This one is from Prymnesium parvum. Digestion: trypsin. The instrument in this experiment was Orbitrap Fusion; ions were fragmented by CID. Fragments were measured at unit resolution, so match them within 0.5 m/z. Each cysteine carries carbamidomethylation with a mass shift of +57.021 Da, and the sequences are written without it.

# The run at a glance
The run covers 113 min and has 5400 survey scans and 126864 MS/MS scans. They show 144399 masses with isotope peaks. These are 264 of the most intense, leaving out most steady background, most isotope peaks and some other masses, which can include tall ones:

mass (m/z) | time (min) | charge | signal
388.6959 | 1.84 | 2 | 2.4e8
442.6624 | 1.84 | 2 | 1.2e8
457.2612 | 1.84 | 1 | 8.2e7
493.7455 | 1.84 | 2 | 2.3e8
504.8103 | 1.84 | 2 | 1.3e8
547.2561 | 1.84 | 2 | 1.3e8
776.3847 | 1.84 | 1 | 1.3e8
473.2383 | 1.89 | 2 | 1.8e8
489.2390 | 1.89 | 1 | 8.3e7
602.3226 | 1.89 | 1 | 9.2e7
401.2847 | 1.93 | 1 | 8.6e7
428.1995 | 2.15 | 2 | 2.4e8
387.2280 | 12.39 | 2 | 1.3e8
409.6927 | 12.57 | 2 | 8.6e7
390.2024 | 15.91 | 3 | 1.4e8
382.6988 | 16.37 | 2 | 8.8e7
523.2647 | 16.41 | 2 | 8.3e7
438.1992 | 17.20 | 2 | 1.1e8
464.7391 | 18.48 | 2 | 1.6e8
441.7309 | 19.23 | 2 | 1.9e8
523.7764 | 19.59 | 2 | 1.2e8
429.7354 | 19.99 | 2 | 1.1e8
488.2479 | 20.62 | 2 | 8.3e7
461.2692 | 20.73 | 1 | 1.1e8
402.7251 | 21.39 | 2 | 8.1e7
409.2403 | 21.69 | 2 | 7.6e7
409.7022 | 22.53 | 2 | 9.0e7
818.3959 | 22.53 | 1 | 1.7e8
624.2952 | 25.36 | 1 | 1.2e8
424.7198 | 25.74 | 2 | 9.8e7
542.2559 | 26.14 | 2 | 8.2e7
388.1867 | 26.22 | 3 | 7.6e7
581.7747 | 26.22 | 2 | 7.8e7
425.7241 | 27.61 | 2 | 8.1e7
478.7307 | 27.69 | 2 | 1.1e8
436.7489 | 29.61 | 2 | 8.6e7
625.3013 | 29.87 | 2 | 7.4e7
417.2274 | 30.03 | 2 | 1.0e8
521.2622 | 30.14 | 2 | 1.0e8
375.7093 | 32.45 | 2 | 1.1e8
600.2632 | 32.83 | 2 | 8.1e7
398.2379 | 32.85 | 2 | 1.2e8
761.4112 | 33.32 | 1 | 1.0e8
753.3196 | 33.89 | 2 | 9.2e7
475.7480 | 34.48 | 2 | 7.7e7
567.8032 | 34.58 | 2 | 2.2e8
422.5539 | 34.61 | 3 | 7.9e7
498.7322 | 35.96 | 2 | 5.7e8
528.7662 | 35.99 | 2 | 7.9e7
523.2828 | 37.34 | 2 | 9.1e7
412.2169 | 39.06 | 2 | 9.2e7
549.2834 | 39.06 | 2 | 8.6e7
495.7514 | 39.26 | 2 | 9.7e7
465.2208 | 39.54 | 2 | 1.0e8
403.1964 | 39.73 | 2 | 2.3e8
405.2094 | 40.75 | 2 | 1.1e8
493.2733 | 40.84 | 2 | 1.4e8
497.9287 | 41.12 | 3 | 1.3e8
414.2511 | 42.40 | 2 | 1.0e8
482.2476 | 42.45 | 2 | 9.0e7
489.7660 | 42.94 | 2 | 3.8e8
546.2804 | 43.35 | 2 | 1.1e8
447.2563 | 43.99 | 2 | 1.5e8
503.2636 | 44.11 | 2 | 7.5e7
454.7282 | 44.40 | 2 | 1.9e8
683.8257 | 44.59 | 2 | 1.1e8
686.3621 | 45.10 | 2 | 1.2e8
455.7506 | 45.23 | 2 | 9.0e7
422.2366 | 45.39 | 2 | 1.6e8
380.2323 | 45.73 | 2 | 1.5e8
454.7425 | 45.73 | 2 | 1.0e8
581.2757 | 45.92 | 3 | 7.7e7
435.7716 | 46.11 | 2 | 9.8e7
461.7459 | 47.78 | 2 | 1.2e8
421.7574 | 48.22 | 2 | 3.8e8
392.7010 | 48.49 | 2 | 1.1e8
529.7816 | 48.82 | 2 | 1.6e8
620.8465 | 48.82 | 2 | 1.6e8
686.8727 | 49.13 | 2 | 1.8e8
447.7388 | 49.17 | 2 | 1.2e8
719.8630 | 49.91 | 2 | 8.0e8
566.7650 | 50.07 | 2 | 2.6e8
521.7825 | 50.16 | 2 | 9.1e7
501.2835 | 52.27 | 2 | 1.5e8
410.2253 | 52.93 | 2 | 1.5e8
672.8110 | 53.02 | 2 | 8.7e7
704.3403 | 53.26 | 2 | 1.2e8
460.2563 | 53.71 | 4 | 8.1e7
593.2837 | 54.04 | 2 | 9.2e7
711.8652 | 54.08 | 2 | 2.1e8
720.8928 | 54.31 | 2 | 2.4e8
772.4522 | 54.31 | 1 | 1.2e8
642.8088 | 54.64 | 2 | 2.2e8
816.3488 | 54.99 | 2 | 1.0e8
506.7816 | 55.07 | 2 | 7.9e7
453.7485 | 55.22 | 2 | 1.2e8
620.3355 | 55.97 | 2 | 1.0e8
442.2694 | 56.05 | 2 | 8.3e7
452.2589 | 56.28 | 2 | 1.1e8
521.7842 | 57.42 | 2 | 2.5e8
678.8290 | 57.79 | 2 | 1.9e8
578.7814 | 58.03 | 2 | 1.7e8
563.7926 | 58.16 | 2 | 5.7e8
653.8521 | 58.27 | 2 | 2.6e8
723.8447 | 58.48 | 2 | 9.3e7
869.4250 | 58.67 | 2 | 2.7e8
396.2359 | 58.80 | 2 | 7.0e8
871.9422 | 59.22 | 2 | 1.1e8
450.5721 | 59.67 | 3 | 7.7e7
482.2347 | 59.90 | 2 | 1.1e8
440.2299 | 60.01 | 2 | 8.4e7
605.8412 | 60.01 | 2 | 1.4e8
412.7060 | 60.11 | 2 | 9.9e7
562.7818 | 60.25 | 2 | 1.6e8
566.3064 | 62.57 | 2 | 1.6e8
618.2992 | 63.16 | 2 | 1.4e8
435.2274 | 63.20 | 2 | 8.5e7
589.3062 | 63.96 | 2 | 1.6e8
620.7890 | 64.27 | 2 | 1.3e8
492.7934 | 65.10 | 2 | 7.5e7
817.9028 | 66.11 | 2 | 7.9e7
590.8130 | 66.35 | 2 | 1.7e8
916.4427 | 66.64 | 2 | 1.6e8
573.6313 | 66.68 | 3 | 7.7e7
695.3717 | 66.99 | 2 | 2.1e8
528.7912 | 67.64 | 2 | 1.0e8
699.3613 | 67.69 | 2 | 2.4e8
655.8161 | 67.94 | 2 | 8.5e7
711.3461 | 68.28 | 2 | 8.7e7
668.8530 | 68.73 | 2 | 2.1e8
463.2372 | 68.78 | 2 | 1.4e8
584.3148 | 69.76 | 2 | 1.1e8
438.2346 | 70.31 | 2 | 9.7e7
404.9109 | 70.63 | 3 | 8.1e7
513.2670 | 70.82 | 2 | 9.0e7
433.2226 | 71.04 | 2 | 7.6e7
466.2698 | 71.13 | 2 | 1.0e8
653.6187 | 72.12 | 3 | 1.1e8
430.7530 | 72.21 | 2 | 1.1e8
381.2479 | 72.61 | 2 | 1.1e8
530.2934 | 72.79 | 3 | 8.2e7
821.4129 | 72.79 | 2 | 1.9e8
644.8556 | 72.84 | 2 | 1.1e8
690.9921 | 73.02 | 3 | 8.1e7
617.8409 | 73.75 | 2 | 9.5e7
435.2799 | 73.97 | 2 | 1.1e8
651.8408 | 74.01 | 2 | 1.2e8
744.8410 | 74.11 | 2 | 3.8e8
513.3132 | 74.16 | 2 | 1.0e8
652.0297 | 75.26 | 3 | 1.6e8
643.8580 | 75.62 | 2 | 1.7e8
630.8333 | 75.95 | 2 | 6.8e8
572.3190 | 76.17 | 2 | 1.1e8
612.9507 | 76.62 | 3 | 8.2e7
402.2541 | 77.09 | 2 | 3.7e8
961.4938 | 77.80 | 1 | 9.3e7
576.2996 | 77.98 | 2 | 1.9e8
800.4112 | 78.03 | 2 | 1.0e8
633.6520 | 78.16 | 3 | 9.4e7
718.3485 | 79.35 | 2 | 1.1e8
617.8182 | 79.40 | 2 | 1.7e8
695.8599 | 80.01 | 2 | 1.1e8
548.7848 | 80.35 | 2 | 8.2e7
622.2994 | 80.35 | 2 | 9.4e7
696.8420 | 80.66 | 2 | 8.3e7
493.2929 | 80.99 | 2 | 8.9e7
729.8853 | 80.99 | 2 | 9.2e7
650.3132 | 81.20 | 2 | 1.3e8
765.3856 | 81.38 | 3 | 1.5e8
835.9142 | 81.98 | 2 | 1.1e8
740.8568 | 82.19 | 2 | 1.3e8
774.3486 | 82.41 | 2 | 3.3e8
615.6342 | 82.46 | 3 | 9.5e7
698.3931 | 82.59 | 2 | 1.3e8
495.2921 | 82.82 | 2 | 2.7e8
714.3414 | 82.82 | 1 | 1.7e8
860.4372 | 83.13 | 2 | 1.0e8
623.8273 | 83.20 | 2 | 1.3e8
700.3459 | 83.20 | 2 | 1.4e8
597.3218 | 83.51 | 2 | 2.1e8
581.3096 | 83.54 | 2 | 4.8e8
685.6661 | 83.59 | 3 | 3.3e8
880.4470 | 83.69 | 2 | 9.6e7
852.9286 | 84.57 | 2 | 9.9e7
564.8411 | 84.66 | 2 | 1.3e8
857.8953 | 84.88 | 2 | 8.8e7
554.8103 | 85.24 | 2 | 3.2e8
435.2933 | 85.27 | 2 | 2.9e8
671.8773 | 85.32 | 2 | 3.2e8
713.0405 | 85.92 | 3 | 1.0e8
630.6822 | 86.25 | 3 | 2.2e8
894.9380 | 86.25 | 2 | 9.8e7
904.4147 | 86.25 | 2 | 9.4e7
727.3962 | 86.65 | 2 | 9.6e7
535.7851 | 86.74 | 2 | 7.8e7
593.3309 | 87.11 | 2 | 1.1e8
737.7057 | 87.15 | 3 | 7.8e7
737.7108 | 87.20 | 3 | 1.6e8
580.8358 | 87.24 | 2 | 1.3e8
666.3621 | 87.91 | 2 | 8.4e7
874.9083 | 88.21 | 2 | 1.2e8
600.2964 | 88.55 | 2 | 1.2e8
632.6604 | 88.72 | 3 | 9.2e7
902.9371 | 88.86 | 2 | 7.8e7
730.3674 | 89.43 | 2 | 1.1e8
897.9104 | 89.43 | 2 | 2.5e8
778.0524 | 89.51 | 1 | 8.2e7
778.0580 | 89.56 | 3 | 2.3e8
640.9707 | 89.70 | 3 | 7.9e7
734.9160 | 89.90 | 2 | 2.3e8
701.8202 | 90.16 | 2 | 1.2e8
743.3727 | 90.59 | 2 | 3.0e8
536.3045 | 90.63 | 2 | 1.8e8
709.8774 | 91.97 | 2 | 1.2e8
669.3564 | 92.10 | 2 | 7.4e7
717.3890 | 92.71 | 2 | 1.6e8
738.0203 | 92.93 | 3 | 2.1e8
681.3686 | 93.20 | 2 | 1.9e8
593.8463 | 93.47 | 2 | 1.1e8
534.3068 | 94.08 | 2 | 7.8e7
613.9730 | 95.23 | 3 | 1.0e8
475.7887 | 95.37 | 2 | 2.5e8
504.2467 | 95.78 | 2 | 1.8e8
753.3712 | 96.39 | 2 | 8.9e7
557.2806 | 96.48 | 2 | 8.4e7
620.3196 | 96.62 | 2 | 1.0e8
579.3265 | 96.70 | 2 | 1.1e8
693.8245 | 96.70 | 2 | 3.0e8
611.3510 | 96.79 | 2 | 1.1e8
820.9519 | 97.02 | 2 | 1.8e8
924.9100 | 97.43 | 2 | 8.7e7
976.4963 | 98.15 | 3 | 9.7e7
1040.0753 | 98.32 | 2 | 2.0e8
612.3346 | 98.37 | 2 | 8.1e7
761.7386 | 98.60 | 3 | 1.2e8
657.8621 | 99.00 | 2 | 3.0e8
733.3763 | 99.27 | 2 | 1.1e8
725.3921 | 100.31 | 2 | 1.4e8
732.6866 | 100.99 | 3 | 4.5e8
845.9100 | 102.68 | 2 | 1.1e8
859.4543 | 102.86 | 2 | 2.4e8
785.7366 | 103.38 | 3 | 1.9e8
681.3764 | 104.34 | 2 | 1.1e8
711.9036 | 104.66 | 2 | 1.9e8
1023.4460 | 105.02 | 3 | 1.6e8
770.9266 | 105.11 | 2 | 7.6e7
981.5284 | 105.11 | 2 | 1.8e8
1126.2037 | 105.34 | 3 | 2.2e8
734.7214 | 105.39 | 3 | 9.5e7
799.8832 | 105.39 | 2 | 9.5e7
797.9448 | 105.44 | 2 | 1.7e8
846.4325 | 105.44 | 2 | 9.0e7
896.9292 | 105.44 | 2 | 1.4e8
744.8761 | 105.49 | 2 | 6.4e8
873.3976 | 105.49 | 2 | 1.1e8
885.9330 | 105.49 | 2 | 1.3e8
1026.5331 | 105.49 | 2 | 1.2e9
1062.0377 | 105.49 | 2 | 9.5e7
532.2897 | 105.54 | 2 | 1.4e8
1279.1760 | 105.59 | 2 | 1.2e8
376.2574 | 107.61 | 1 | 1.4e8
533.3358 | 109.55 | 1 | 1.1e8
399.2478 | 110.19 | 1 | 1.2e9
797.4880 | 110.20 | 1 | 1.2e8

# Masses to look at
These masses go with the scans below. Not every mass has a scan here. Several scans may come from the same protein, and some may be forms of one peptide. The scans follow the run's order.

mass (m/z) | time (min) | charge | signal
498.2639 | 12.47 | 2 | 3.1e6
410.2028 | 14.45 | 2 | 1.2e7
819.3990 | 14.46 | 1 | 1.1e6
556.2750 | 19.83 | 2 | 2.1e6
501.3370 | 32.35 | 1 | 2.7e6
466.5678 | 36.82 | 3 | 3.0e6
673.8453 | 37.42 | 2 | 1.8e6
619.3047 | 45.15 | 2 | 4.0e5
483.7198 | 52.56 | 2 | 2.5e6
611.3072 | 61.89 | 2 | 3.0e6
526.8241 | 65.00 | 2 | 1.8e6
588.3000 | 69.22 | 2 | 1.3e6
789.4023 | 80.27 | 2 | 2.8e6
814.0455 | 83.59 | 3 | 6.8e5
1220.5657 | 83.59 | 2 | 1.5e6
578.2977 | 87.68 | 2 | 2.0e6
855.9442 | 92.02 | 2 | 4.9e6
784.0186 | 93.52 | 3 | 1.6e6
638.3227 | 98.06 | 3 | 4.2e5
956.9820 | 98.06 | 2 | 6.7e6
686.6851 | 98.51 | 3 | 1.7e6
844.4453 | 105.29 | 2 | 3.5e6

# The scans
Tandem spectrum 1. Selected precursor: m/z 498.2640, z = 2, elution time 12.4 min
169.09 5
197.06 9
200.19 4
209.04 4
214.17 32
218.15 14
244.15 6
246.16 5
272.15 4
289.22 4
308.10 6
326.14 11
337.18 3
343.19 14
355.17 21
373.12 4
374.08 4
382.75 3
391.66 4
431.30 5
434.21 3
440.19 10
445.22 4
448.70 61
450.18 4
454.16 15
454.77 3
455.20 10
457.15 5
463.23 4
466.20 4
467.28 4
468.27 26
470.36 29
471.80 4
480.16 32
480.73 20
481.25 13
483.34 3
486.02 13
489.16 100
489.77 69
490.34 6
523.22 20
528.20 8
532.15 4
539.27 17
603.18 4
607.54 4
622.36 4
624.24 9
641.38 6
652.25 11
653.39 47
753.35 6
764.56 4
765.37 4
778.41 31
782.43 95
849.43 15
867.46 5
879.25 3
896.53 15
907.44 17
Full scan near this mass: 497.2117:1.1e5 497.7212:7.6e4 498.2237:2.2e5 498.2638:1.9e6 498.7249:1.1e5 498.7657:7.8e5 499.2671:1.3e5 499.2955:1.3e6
ID: VNENALHAK, 0.99
From: Glutamate synthase [NADH] (AB1Y20_018047, A0AB34JQM8)
Peak identities: parent-H2O^2 (489.16), y7 (782.43), y8^2 (448.70), y6 (653.39), b2 (214.17), b7 (778.41), y4 (468.27), y3 (355.17), y5 (539.27), b8 (849.43), y8 (896.53), b3 (343.19), y2 (218.15), b3-NH3 (326.14), b4-NH3 (440.19), b6-NH3 (624.24), b2-NH3 (197.06), b5 (528.20), b6 (641.38), b4 (457.15), y7-NH3 (765.37), y2-H2O (200.19), y3-H2O (337.18)

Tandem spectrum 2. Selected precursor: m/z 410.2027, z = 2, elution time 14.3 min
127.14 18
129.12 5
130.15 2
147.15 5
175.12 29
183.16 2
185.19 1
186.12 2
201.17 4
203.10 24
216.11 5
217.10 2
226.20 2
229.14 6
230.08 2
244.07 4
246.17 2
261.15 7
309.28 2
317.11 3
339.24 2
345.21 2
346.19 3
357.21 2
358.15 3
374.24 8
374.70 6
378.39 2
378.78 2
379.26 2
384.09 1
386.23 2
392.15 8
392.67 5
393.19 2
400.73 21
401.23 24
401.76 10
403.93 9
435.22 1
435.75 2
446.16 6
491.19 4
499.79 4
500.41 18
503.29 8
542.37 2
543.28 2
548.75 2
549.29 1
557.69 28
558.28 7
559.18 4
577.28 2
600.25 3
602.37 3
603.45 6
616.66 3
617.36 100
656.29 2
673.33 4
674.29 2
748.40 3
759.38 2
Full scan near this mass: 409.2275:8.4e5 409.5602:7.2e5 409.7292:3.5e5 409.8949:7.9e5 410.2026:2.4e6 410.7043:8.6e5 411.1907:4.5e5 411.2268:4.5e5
ID: AMNELGGK, 0.99
From: Glutamate synthase [NADH] (AB1Y20_018047, A0AB34JQM8)
Peak identities: y6 (617.36), a2 (175.12), parent-H2O^2 (401.23), b2 (203.10), y4 (374.24), y5 (503.29), y3 (261.15), y7^2 (374.70), b4 (446.16), y1-H2O (129.12), y1 (147.15), b7 (673.33), b3 (317.11), y7 (748.40), y4-NH3 (357.21), b7+i (674.29)

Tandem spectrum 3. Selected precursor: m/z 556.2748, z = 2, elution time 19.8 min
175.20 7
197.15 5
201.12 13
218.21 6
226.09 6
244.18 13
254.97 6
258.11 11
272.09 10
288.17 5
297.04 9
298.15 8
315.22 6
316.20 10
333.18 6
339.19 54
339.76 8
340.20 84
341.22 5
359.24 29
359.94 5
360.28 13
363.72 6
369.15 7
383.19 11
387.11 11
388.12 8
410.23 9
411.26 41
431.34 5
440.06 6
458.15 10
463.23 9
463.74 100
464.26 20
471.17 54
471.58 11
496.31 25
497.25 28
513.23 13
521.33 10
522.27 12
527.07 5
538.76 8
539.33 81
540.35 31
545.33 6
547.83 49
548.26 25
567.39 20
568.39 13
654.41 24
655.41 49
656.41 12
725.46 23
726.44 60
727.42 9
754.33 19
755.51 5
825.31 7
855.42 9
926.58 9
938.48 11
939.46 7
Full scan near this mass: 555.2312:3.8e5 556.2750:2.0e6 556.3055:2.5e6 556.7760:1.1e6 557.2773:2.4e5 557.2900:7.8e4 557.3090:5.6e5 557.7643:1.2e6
ID: ADAEASAHALR, 0.99
From: Glutamate synthase [NADH] (AB1Y20_018047, A0AB34JQM8)
Peak identities: y9^2 (463.74), y3 (359.24), y4 (496.31), y6 (654.41), y7 (725.46), y5 (567.39), b3 (258.11), b4 (387.11), b5 (458.15), b4-H2O (369.15), y1 (175.20), b6 (545.33), y2 (288.17)

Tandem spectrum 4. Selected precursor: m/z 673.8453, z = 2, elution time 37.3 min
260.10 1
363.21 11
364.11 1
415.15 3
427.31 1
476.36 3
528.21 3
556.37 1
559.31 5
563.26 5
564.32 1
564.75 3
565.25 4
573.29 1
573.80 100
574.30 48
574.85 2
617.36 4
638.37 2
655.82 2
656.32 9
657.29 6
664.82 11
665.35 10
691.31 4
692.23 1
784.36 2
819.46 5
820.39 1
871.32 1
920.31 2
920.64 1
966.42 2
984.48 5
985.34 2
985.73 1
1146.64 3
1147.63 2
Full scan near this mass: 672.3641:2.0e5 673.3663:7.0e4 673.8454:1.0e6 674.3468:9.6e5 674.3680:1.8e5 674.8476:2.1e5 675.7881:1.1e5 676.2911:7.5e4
ID: LSPETQQSISTR, 0.99
From: Thioredoxin domain-containing protein (AB1Y20_005354, A0AB34J414)
Peak identities: y10^2 (573.80), parent-H2O^2 (664.82), y3 (363.21), b6 (656.32), y7 (819.46), b9 (984.48), y5 (563.26), y6 (691.31), y11^2 (617.36), y4 (476.36), b5 (528.21), y10 (1146.64), y10-H2O^2 (564.75), b7 (784.36), y10+i (1147.63), b9+i (985.34), y7+i (820.39), y3+i (364.11), y6+i (692.23), y5+i (564.32)

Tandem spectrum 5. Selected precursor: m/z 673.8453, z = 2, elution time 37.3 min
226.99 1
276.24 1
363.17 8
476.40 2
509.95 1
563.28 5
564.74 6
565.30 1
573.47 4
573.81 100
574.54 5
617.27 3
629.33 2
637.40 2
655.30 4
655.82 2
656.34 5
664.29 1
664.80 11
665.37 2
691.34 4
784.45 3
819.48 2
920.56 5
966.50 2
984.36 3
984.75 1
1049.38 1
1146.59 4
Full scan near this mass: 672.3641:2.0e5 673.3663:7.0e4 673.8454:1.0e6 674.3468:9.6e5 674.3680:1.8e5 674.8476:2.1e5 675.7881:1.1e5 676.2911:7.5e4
The same precursor as scan 4 and at about the same time. Recurring here: scan 4's y3, y4, y5, y6, y7, y10, y10^2 and y11^2.
ID: LSPETQQSISTR, 0.99
From: Thioredoxin domain-containing protein (AB1Y20_005354, A0AB34J414)
Peak identities: y10^2 (573.81), parent-H2O^2 (664.80), y3 (363.17), y5 (563.28), y8 (920.56), b6 (656.34), y6 (691.34), y10 (1146.59), b7 (784.45), y11^2 (617.27), b9 (984.36), b9-H2O (966.50), y4 (476.40), y7 (819.48), y2 (276.24)

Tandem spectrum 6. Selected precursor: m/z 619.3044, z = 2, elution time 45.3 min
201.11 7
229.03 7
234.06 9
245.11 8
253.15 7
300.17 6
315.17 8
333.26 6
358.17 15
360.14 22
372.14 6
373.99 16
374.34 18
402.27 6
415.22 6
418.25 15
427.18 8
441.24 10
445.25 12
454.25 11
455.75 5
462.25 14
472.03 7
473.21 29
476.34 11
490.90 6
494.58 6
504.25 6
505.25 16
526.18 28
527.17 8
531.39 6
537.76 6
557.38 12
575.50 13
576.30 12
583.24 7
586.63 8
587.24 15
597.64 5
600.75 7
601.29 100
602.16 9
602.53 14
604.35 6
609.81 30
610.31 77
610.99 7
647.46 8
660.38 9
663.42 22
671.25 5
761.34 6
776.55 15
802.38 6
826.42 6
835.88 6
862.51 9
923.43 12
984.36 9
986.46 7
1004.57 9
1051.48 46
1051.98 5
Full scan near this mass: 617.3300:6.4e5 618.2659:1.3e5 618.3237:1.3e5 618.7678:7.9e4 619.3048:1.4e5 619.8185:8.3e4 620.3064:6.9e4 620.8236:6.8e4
ID: SVGAM(+15.99)LSNEVSK, 0.99
From: Glutamate synthase [NADH] (AB1Y20_018047, A0AB34JQM8)
Peak identities: parent-H2O^2 (610.31), y10 (1051.48), y6 (663.42), y7 or b8 (776.55), b5 or y4 (462.25), b6 (575.50), y8 (923.43), y4-NH3 or b5-NH3 (445.25), b6-H2O (557.38), y2 (234.06), b10 (1004.57), b10-H2O (986.46), y3 (333.26)

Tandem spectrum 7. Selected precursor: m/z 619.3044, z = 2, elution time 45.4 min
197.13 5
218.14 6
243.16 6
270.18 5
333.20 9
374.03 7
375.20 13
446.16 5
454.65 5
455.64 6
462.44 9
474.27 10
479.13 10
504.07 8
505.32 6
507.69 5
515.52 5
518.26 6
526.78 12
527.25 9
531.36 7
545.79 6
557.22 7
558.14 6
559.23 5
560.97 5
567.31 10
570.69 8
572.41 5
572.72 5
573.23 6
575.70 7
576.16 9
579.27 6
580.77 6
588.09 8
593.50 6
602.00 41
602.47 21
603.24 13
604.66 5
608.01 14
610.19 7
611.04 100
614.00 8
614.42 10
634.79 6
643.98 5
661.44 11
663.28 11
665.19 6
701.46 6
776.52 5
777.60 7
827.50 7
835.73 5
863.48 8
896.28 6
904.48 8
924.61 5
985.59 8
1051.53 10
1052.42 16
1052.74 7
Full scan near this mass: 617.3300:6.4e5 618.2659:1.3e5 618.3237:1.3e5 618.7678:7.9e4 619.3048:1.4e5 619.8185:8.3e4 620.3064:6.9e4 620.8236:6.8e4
Same precursor as scan 6 and at about the same time. The peaks in common include that scan's y3, y6 and y10.
ID: SVGAM(+15.99)LSNEVSK, 0.99
From: Glutamate synthase [NADH] (AB1Y20_018047, A0AB34JQM8)
Peak identities: y6 (663.28), y10 (1051.53), y3 (333.20), y5 (576.16), b6-H2O (557.22)

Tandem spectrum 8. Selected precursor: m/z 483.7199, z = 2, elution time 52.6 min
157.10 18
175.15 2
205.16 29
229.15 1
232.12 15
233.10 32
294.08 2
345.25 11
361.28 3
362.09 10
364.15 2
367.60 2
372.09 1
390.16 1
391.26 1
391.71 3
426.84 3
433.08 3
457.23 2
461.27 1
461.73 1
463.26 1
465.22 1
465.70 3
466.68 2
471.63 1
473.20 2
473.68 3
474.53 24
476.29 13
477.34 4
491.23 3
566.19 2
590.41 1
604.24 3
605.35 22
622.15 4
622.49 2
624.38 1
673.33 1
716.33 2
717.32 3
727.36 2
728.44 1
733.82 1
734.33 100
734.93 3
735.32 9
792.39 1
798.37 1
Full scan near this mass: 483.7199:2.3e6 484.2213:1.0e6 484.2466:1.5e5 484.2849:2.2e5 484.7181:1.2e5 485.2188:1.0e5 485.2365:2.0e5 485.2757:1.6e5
ID: TMEEMIGR, 0.99
From: Glutamate synthase [NADH] (AB1Y20_018047, A0AB34JQM8)
Peak identities: y6 (734.33), b2 (233.10), a2 (205.16), parent-H2O^2 (474.53), y5 (605.35), y1-H2O (157.10), y2 (232.12), y4 (476.29), y3 (345.25), b3 (362.09), b6 (735.32), b5 (622.15), y4+i (477.34), b4 (491.23), b5-H2O (604.24), y1 (175.15)

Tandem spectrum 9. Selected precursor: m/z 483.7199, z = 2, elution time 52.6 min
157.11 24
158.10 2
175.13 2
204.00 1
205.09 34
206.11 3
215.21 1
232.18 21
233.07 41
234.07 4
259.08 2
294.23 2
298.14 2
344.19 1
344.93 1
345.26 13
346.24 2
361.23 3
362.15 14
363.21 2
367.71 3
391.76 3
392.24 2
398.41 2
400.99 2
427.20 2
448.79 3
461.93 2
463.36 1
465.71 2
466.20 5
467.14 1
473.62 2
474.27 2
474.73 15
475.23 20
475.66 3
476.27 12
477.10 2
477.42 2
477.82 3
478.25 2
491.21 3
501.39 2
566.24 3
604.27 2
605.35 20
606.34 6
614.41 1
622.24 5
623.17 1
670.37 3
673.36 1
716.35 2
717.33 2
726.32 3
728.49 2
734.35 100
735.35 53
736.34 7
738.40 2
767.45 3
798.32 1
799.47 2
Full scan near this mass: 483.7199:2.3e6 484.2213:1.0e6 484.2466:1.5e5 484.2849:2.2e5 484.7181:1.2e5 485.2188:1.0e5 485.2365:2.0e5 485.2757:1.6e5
The same precursor as scan 8 and at about the same time. Shared peaks include that scan's b3, b4, b5, y2, y3, y4, y5 and y6.
ID: TMEEMIGR, 0.99
From: Glutamate synthase [NADH] (AB1Y20_018047, A0AB34JQM8)
Peak identities: y6 (734.35), b2 (233.07), a2 (205.09), y1-H2O (157.11), y2 (232.18), y5 (605.35), parent-H2O^2 (474.73), b3 (362.15), y3 (345.26), y4 (476.27), y5+i (606.34), b5 (622.24), b4 (491.21), y6^2 (367.71), y4+i (477.10), b3+i (363.21), b5-H2O (604.27), b5+i (623.17)

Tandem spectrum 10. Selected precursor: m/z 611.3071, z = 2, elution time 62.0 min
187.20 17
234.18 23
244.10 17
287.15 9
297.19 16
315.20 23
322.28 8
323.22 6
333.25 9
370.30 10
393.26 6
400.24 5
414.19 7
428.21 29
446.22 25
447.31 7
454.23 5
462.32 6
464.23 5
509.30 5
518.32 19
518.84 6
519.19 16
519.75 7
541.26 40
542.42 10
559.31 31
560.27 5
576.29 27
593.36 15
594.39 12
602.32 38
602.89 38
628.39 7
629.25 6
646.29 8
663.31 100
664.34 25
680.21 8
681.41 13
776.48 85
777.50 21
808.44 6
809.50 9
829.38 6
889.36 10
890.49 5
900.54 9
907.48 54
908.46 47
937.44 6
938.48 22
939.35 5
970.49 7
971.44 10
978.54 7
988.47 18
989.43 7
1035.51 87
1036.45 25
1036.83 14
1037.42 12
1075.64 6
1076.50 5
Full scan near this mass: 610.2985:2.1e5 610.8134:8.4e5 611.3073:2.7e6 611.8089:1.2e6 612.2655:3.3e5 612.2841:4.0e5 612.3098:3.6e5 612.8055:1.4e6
Relative to scan 6, the neutral mass is about 15.99 Da lighter. The peaks in common include scan 6's y2, y3 and y6. Shifted by that mass: scan 6's b6 to 559.31, b10 to 988.47, y8 to 907.48, y10 to 1035.51.
ID: SVGAMLSNEVSK, 0.99
From: Glutamate synthase [NADH] (AB1Y20_018047, A0AB34JQM8)
Peak identities: y6 (663.31), y10 (1035.51), y7 (776.48), y8 (907.48), b6-H2O (541.26), parent-H2O^2 (602.32), b6 (559.31), b5-H2O (428.21), y5 (576.29), y6+i (664.34), y10+i (1036.45), b5 (446.22), b4 (315.20), y2 (234.18), y7+i (777.50), y10^2 (518.32), b10 (988.47), b3 (244.10), b2 (187.20), b4-H2O (297.19), b10-NH3 (971.44), b9 (889.36), b6-H2O+i (542.42), a4 (287.15), y3 (333.25), b7 (646.29), b7-H2O (628.39), b10-H2O (970.49), b10+i (989.43), y9 (978.54), b5+i (447.31), y4 (462.32), b11 (1075.64), y8^2 (454.23), y10-H2O^2 (509.30), b11+i (1076.50), b6+i (560.27)

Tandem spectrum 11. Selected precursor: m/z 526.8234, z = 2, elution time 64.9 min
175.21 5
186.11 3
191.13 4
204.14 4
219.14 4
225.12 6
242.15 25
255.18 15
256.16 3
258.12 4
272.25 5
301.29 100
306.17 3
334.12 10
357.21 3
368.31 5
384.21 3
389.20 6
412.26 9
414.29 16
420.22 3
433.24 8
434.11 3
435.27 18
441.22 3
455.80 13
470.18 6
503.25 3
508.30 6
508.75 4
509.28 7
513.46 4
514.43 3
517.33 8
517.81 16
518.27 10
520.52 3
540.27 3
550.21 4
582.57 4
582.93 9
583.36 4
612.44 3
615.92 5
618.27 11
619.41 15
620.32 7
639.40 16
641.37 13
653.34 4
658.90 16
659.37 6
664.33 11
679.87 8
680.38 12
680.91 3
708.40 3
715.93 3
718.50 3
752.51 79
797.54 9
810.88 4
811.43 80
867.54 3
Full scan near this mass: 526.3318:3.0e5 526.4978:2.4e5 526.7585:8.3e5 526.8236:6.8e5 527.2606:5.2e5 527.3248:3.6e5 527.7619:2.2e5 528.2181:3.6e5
ID: AALGVQVIPGK, 0.99
From: Uncharacterized protein (AB1Y20_021749, A0AB34JN38)
Peak identities: y3 (301.29), b8 (752.51), parent-H2O^2 (517.81), y4 (414.29), b7 (639.40), y9^2 (455.80), y6 (641.37), y8 (797.54), b5 (412.26), y2 (204.14), b6 (540.27), y2-H2O (186.11)

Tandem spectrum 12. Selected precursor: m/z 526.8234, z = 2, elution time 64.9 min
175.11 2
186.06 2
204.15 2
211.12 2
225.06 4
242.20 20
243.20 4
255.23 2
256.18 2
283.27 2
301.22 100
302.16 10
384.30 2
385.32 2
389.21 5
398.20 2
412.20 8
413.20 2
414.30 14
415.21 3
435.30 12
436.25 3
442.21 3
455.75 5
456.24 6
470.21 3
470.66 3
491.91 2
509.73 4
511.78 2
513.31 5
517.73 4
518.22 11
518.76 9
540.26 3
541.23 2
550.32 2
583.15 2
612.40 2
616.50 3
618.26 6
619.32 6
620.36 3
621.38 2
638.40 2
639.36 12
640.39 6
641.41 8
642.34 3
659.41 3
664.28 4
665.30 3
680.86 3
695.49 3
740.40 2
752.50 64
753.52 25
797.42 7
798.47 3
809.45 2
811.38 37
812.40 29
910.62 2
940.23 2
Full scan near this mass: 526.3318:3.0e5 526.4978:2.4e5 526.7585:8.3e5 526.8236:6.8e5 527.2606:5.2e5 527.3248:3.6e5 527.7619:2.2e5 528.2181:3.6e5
Same precursor as scan 11 and at about the same time. The peaks in common include that scan's b7, b8, y2, y3, y4, y6, y8 and y9^2.
ID: AALGVQVIPGK, 0.99
From: Uncharacterized protein (AB1Y20_021749, A0AB34JN38)
Peak identities: y3 (301.22), b8 (752.50), b8+i (753.52), y4 (414.30), b7 (639.36), parent-NH3^2 (518.76), b5 (412.20), y6 (641.41), y8 (797.42), b7+i (640.39), y5 (513.31), y9^2 (455.75), y8+i (798.47), b6 (540.26), y6+i (642.34), y4+i (415.21), y7 (740.40), b5+i (413.20), y2 (204.15), a5 (384.30), y9 (910.62), b3 (256.18)

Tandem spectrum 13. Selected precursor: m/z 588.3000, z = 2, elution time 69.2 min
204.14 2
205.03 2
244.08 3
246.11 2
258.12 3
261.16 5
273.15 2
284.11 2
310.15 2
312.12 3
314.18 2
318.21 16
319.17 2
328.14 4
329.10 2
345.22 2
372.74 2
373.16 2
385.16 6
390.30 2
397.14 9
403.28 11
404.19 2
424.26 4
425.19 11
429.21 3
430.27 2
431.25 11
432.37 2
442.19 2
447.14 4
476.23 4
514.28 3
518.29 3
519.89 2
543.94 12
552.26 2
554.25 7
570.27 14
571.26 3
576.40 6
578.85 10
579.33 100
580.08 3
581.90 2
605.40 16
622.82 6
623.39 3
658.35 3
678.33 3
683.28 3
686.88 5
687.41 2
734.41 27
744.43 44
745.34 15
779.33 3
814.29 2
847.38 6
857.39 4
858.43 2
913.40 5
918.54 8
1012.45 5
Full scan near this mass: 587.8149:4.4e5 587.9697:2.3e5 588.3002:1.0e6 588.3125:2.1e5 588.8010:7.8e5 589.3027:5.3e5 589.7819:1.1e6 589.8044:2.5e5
ID: QEALEEMVVK, 0.99
From: Thioredoxin domain-containing protein (AB1Y20_005354, A0AB34J414)
Peak identities: parent-H2O^2 (579.33), y6 (734.41), y5 (605.40), b4-NH3 (425.19), y8 (918.54), b5-NH3 (554.25), y7 (847.38), b8-NH3 (913.40), b9-NH3 (1012.45), y4 (476.23), b3-NH3 (312.12), b6-NH3 (683.28), b2 (258.12), y2 (246.11), b7-NH3 (814.29), b4 (442.19), y3 (345.22)

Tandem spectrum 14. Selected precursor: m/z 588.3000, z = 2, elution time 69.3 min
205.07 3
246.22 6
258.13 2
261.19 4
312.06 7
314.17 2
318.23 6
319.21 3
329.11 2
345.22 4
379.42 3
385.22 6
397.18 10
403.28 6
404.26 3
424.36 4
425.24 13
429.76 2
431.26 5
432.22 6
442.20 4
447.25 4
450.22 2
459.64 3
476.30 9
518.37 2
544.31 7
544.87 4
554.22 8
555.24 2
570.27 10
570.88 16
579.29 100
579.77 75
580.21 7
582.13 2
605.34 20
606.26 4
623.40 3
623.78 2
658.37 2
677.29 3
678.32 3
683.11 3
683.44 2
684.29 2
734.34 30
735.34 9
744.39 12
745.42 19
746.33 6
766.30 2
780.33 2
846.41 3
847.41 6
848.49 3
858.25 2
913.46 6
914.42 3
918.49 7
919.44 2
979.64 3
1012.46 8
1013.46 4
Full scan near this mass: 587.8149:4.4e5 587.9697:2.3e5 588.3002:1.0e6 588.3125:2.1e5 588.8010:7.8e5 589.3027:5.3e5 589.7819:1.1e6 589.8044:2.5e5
The same precursor as scan 13 and at about the same time. Shared peaks include scan 13's b4, y2, y3, y4, y5, y6, y7 and y8.
ID: QEALEEMVVK, 0.99
From: Thioredoxin domain-containing protein (AB1Y20_005354, A0AB34J414)
Peak identities: parent-H2O^2 (579.29), y6 (734.34), y5 (605.34), b4-NH3 (425.24), y6+i (735.34), y4 (476.30), b5-NH3 (554.22), b9-NH3 (1012.46), y8 (918.49), b3-NH3 (312.06), y2 (246.22), b8-NH3 (913.46), y7 (847.41), y5+i (606.26), y3 (345.22), b4 (442.20), b9-NH3+i (1013.46), b8-NH3+i (914.42), y7+i (848.49), b2 (258.13), b5-NH3+i (555.24), b3 (329.11), y8+i (919.44)

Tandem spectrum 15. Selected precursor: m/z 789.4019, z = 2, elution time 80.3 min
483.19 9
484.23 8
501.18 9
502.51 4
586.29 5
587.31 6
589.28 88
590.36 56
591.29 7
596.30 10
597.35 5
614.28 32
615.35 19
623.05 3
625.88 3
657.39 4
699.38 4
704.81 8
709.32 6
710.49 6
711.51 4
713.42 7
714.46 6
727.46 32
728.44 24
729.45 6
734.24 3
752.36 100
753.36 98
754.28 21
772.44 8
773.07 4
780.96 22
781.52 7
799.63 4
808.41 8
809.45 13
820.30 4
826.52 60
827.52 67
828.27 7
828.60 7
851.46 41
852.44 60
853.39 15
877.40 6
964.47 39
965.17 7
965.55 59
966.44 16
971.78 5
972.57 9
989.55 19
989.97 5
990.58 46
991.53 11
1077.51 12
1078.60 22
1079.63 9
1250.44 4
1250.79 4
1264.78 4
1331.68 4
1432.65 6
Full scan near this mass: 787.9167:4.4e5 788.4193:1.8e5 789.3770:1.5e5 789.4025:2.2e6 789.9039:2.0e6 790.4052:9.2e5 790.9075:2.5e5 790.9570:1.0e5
ID: GLSGGEIIVYPDETK, 0.90
From: Glutamate synthase [NADH] (AB1Y20_018047, A0AB34JQM8)
Peak identities: y6 (752.36), y5 (589.28), b9 (826.52), y7 (851.46), y8 (964.47), b7 (614.28), b8 (727.46), b10 (989.55), b9-NH3 (809.45), y9 (1077.51), b7-H2O (596.30), b6 (501.18), b6-H2O (483.19), b9-H2O (808.41), y13^2 (704.81), b8-H2O (709.32), a7 (586.29), a8 (699.38)

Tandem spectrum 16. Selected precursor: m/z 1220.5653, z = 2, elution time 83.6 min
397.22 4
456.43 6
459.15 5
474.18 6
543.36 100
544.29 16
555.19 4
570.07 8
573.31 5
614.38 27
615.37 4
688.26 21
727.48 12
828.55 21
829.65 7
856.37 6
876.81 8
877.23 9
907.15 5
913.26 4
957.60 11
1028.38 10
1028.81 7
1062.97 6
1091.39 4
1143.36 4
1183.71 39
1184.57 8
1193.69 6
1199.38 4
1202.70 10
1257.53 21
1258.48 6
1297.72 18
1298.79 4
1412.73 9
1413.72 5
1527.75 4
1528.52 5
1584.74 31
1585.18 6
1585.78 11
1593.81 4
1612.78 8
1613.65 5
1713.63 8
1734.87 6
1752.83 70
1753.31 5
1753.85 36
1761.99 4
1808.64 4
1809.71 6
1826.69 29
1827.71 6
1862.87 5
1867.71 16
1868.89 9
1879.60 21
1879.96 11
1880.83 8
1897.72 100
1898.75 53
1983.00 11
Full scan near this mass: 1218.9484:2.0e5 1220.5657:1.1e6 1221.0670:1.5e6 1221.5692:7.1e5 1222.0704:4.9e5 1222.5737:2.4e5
ID: VSEAADDPAGDDNPEETLAPSIVK, 0.99
From: Uncharacterized protein (AB1Y20_014450, A0AB34IGC9)
Peak identities: y5 (543.36), b19 (1897.72), y17 (1752.83), b19+i (1898.75), y11 (1183.71), y15 (1584.74), b18 (1826.69), y6 (614.38), b7 (688.26), y8 (828.55), b13 (1257.53), y12 (1297.72), y5+i (544.29), y18 (1867.71), y7 (727.48), y19 (1983.00), y9 (957.60), b11 (1028.38), y13 (1412.73), y18+i (1868.89), y17^2 (877.23), y11+i (1184.57), b16 (1612.78), b17 (1713.63), y8+i (829.65), b18+i (1827.71), b9 (856.37), b13+i (1258.48), y17-H2O (1734.87), b18-NH3 (1809.71), y21^2 (1062.97), y13+i (1413.72), b16+i (1613.65), b6 (573.31), y12+i (1298.79), b10 (913.26), b6-H2O (555.19), b12 (1143.36), b18-H2O (1808.64), y14 (1527.75), y6+i (615.37)

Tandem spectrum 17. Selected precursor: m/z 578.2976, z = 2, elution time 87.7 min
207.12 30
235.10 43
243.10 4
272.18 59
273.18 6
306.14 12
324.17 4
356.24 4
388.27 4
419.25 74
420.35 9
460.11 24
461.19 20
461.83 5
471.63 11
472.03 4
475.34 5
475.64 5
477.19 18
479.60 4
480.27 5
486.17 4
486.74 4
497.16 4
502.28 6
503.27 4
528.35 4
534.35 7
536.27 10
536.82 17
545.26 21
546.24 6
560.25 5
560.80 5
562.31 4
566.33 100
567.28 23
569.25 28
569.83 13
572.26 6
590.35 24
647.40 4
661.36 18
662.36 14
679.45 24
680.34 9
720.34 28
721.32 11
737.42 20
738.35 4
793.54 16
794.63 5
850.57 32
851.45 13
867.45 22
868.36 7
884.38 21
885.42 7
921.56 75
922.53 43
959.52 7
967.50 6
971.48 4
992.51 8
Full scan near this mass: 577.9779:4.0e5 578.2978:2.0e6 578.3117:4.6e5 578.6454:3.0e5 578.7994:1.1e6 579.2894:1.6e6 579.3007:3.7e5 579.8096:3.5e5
ID: YAAGNIFFPR, 0.99
From: Glutamate synthase [NADH] (AB1Y20_018047, A0AB34JQM8)
Peak identities: y4 (566.33), y8 (921.56), y3 (419.25), y2 (272.18), b2 (235.10), y8+i (922.53), y7 (850.57), a2 (207.12), parent-H2O^2 (569.25), b7-NH3 (720.34), y5 (679.45), b6 (590.35), y4+i (567.28), b8-NH3 (867.45), b8 (884.38), b7 (737.42), b5 (477.19), y6 (793.54), y7+i (851.45), b3 (306.14), b7-NH3+i (721.32), y5+i (680.34), y3+i (420.35), y9 (992.51), b8+i (885.42), b8-NH3+i (868.36), b6-H2O (572.26), y6+i (794.63), a6 (562.31), b7+i (738.35)

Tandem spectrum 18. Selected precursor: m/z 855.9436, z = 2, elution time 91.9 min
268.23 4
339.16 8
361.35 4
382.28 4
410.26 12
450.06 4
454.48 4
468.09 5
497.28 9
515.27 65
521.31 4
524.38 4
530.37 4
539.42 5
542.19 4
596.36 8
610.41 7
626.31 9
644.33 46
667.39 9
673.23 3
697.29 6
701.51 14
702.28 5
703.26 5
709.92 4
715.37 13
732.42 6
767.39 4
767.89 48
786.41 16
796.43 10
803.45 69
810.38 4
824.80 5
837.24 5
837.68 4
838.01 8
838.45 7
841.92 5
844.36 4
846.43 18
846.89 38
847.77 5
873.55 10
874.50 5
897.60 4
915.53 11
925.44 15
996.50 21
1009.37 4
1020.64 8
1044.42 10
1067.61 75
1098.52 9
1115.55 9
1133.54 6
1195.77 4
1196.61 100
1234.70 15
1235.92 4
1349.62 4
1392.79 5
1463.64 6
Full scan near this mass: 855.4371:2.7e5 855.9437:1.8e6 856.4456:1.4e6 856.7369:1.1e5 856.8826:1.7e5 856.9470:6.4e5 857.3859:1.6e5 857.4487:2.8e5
ID: VLAQLAAEEAAEPVAAAS, 0.99
From: Glutamate synthase [NADH] (AB1Y20_018047, A0AB34JQM8)
Peak identities: b12 (1196.61), b11 (1067.61), y6 (515.27), y7 (644.33), parent-H2O^2 (846.89), b10 (996.50), y9 (786.41), b9 (925.44), y8 (715.37), y10 (915.53), b8 (796.43), y11 (1044.42), y12 (1115.55), y6-H2O or a5 (497.28), y7-H2O (626.31), b7 (667.39), b6 (596.36), y8-H2O (697.29), b15 (1463.64), b14 (1392.79)

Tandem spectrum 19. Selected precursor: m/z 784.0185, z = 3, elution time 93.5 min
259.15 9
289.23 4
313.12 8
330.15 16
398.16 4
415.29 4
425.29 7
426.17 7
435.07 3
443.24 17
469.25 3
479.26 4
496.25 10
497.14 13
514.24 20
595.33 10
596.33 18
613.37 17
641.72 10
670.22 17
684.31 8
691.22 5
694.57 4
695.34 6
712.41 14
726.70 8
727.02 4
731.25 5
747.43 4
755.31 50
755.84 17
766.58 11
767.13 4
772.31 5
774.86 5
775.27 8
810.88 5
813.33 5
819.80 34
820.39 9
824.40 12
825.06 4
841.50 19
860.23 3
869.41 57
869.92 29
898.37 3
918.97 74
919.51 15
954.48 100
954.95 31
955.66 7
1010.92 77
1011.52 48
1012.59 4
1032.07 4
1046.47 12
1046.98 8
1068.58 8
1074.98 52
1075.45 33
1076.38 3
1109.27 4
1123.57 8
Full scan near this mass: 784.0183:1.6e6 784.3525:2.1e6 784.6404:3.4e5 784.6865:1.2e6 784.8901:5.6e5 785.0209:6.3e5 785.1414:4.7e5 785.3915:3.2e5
ID: NSGALAVVEGIGDHGCEYMTGGR, 0.99
From: Glutamate synthase [NADH] (AB1Y20_018047, A0AB34JQM8)
Peak identities: y18^2 (954.48), y19^2 (1010.92), y17^2 (918.97), y16^2 (869.41), y21^2 (1074.98), y14^2 (755.31), y15^2 (819.80), b6 (514.24), b9 (841.50), b7-NH3 (596.33), b5 (443.24), y12^2 (670.22), b7 (613.37), b4 (330.15), b8 (712.41), y20^2 (1046.47), b9-NH3 (824.40), y11^2 (641.72), b7-H2O (595.33), b6-H2O (496.25), b3 (259.15), y13^2 (726.70), b4-NH3 (313.12), y6 (684.31), b12 (1068.58), b5-NH3 (426.17), b5-H2O (425.29), b8-NH3 (695.34), y15-H2O^2 (810.88), y7 (813.33), y3 (289.23), b10 (898.37)

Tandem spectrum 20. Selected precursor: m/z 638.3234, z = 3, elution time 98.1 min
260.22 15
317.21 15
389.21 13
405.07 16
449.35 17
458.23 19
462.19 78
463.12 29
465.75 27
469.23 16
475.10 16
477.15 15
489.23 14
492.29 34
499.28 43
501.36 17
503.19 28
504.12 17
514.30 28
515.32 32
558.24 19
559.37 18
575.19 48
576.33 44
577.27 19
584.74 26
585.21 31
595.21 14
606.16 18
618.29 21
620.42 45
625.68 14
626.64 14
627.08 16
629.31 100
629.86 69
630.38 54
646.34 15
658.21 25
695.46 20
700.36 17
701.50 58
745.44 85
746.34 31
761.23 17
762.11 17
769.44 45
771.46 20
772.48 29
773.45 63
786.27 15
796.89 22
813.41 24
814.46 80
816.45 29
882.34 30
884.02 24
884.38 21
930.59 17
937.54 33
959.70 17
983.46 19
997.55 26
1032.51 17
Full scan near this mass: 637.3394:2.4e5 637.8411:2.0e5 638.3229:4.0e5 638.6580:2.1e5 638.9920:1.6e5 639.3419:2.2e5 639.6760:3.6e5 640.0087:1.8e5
ID: FGVTSNYLTNADELQIK, 0.99
From: Glutamate synthase [NADH] (AB1Y20_018047, A0AB34JQM8)
Peak identities: y6 (745.44), y5 (630.38), b7 (769.44), b5 or b9^2 (492.29), b11^2 (585.21), y6+i (746.34), y7 (816.45), y8^2 (465.75), b9 (983.46), y4 (501.36), y8 (930.59), y2 (260.22)

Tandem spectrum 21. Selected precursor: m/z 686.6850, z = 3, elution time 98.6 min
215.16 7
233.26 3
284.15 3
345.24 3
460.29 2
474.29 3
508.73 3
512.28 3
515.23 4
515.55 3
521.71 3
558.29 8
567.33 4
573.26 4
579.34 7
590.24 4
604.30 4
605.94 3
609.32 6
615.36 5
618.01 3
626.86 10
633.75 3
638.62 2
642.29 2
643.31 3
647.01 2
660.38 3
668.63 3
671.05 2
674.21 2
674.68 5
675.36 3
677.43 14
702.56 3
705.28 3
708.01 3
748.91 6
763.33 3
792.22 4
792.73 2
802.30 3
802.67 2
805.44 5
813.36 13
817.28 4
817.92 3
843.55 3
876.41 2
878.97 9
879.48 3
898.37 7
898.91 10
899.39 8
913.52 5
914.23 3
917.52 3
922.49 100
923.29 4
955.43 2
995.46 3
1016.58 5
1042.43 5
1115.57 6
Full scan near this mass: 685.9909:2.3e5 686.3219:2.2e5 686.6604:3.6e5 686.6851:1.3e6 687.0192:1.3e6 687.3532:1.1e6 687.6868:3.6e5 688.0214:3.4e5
ID: TLSMEMIHPGPYSVGIIGR, 0.99
From: Uncharacterized protein (AB1Y20_014450, A0AB34IGC9)
Peak identities: y17^2 (922.49), y15^2 (813.36), y12^2 (626.86), y16^2 (878.97), y11^2 (558.29), y11 (1115.57), y14^2 (748.91), y5 (515.23), y3 (345.24), b3-H2O (284.15)

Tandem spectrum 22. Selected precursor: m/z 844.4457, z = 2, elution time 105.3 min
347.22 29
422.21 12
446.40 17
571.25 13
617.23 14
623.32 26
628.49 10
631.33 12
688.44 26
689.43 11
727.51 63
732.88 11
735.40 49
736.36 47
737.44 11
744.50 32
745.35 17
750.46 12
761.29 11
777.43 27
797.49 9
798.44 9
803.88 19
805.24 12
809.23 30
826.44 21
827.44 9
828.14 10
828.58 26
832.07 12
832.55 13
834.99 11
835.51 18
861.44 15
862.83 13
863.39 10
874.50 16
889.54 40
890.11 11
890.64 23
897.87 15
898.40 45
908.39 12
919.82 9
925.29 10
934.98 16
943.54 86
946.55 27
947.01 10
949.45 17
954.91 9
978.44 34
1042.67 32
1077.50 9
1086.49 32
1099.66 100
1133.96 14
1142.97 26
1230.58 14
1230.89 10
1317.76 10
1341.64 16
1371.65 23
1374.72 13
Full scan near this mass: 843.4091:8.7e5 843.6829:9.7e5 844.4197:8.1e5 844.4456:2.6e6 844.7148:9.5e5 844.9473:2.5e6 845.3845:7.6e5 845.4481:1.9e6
ID: EALGSMGVDTPLAVLSK, 0.99
From: Glutamate synthase [NADH] (AB1Y20_018047, A0AB34JQM8)
Peak identities: y11 (1099.66), y9 (943.54), y7 (727.51), y15-H2O^2 (735.40), y15^2 (744.50), y10 (1042.67), y3 (347.22), y8 (828.58), parent-H2O^2 (835.51), y4 (446.40), b14 (1341.64), y12 (1230.58), y14 (1374.72), b6-H2O (571.25), y13 (1317.76)

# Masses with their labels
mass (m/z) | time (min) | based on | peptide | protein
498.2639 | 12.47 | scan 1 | VNENALHAK | Glutamate synthase [NADH] (A0AB34JQM8)
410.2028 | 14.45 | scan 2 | AMNELGGK | Glutamate synthase [NADH] (A0AB34JQM8)
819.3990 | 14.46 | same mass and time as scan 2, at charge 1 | AMNELGGK | Glutamate synthase [NADH] (A0AB34JQM8)
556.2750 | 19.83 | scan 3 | ADAEASAHALR | Glutamate synthase [NADH] (A0AB34JQM8)
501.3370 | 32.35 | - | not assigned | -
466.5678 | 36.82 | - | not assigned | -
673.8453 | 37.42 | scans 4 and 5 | LSPETQQSISTR | Thioredoxin domain-containing protein (A0AB34J414)
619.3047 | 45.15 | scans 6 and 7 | SVGAM(+15.99)LSNEVSK | Glutamate synthase [NADH] (A0AB34JQM8)
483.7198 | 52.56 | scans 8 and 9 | TMEEMIGR | Glutamate synthase [NADH] (A0AB34JQM8)
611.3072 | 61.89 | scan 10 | SVGAMLSNEVSK | Glutamate synthase [NADH] (A0AB34JQM8)
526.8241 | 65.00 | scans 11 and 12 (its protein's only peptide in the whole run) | AALGVQVIPGK | Uncharacterized protein (A0AB34JN38) (rests on one peptide)
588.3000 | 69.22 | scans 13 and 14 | QEALEEMVVK | Thioredoxin domain-containing protein (A0AB34J414)
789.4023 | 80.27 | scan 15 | GLSGGEIIVYPDETK | Glutamate synthase [NADH] (A0AB34JQM8)
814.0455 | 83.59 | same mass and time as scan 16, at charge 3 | VSEAADDPAGDDNPEETLAPSIVK | Uncharacterized protein (A0AB34IGC9)
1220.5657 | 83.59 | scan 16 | VSEAADDPAGDDNPEETLAPSIVK | Uncharacterized protein (A0AB34IGC9)
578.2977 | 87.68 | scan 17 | YAAGNIFFPR | Glutamate synthase [NADH] (A0AB34JQM8)
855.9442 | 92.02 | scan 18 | VLAQLAAEEAAEPVAAAS | Glutamate synthase [NADH] (A0AB34JQM8)
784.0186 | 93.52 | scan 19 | NSGALAVVEGIGDHGCEYMTGGR | Glutamate synthase [NADH] (A0AB34JQM8)
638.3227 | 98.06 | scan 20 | FGVTSNYLTNADELQIK | Glutamate synthase [NADH] (A0AB34JQM8)
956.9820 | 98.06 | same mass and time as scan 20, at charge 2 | FGVTSNYLTNADELQIK | Glutamate synthase [NADH] (A0AB34JQM8)
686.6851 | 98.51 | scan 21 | TLSMEMIHPGPYSVGIIGR | Uncharacterized protein (A0AB34IGC9)
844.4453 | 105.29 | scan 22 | EALGSMGVDTPLAVLSK | Glutamate synthase [NADH] (A0AB34JQM8)

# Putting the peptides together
- Scans 1, 2, 3, 6, 7, 8, 9, 10, 15, 17, 18, 19, 20 and 22: 11 peptides of Glutamate synthase [NADH] (AB1Y20_018047, A0AB34JQM8). These scans cover residues 124-133, 529-545, 633-643, 936-943, 972-988, 1214-1221, 1227-1235, 1307-1318, 1365-1379, 1419-1441 and 1534-1551 of its 1551 residues.
- Scans 4, 5, 13 and 14: 2 peptides of Thioredoxin domain-containing protein (AB1Y20_005354, A0AB34J414). These scans cover residues 31-42 and 187-196 of its 198 residues.
- Scans 16 and 21: 2 peptides of Uncharacterized protein (AB1Y20_014450, A0AB34IGC9). These scans cover residues 29-47 and 65-88 of its 101 residues.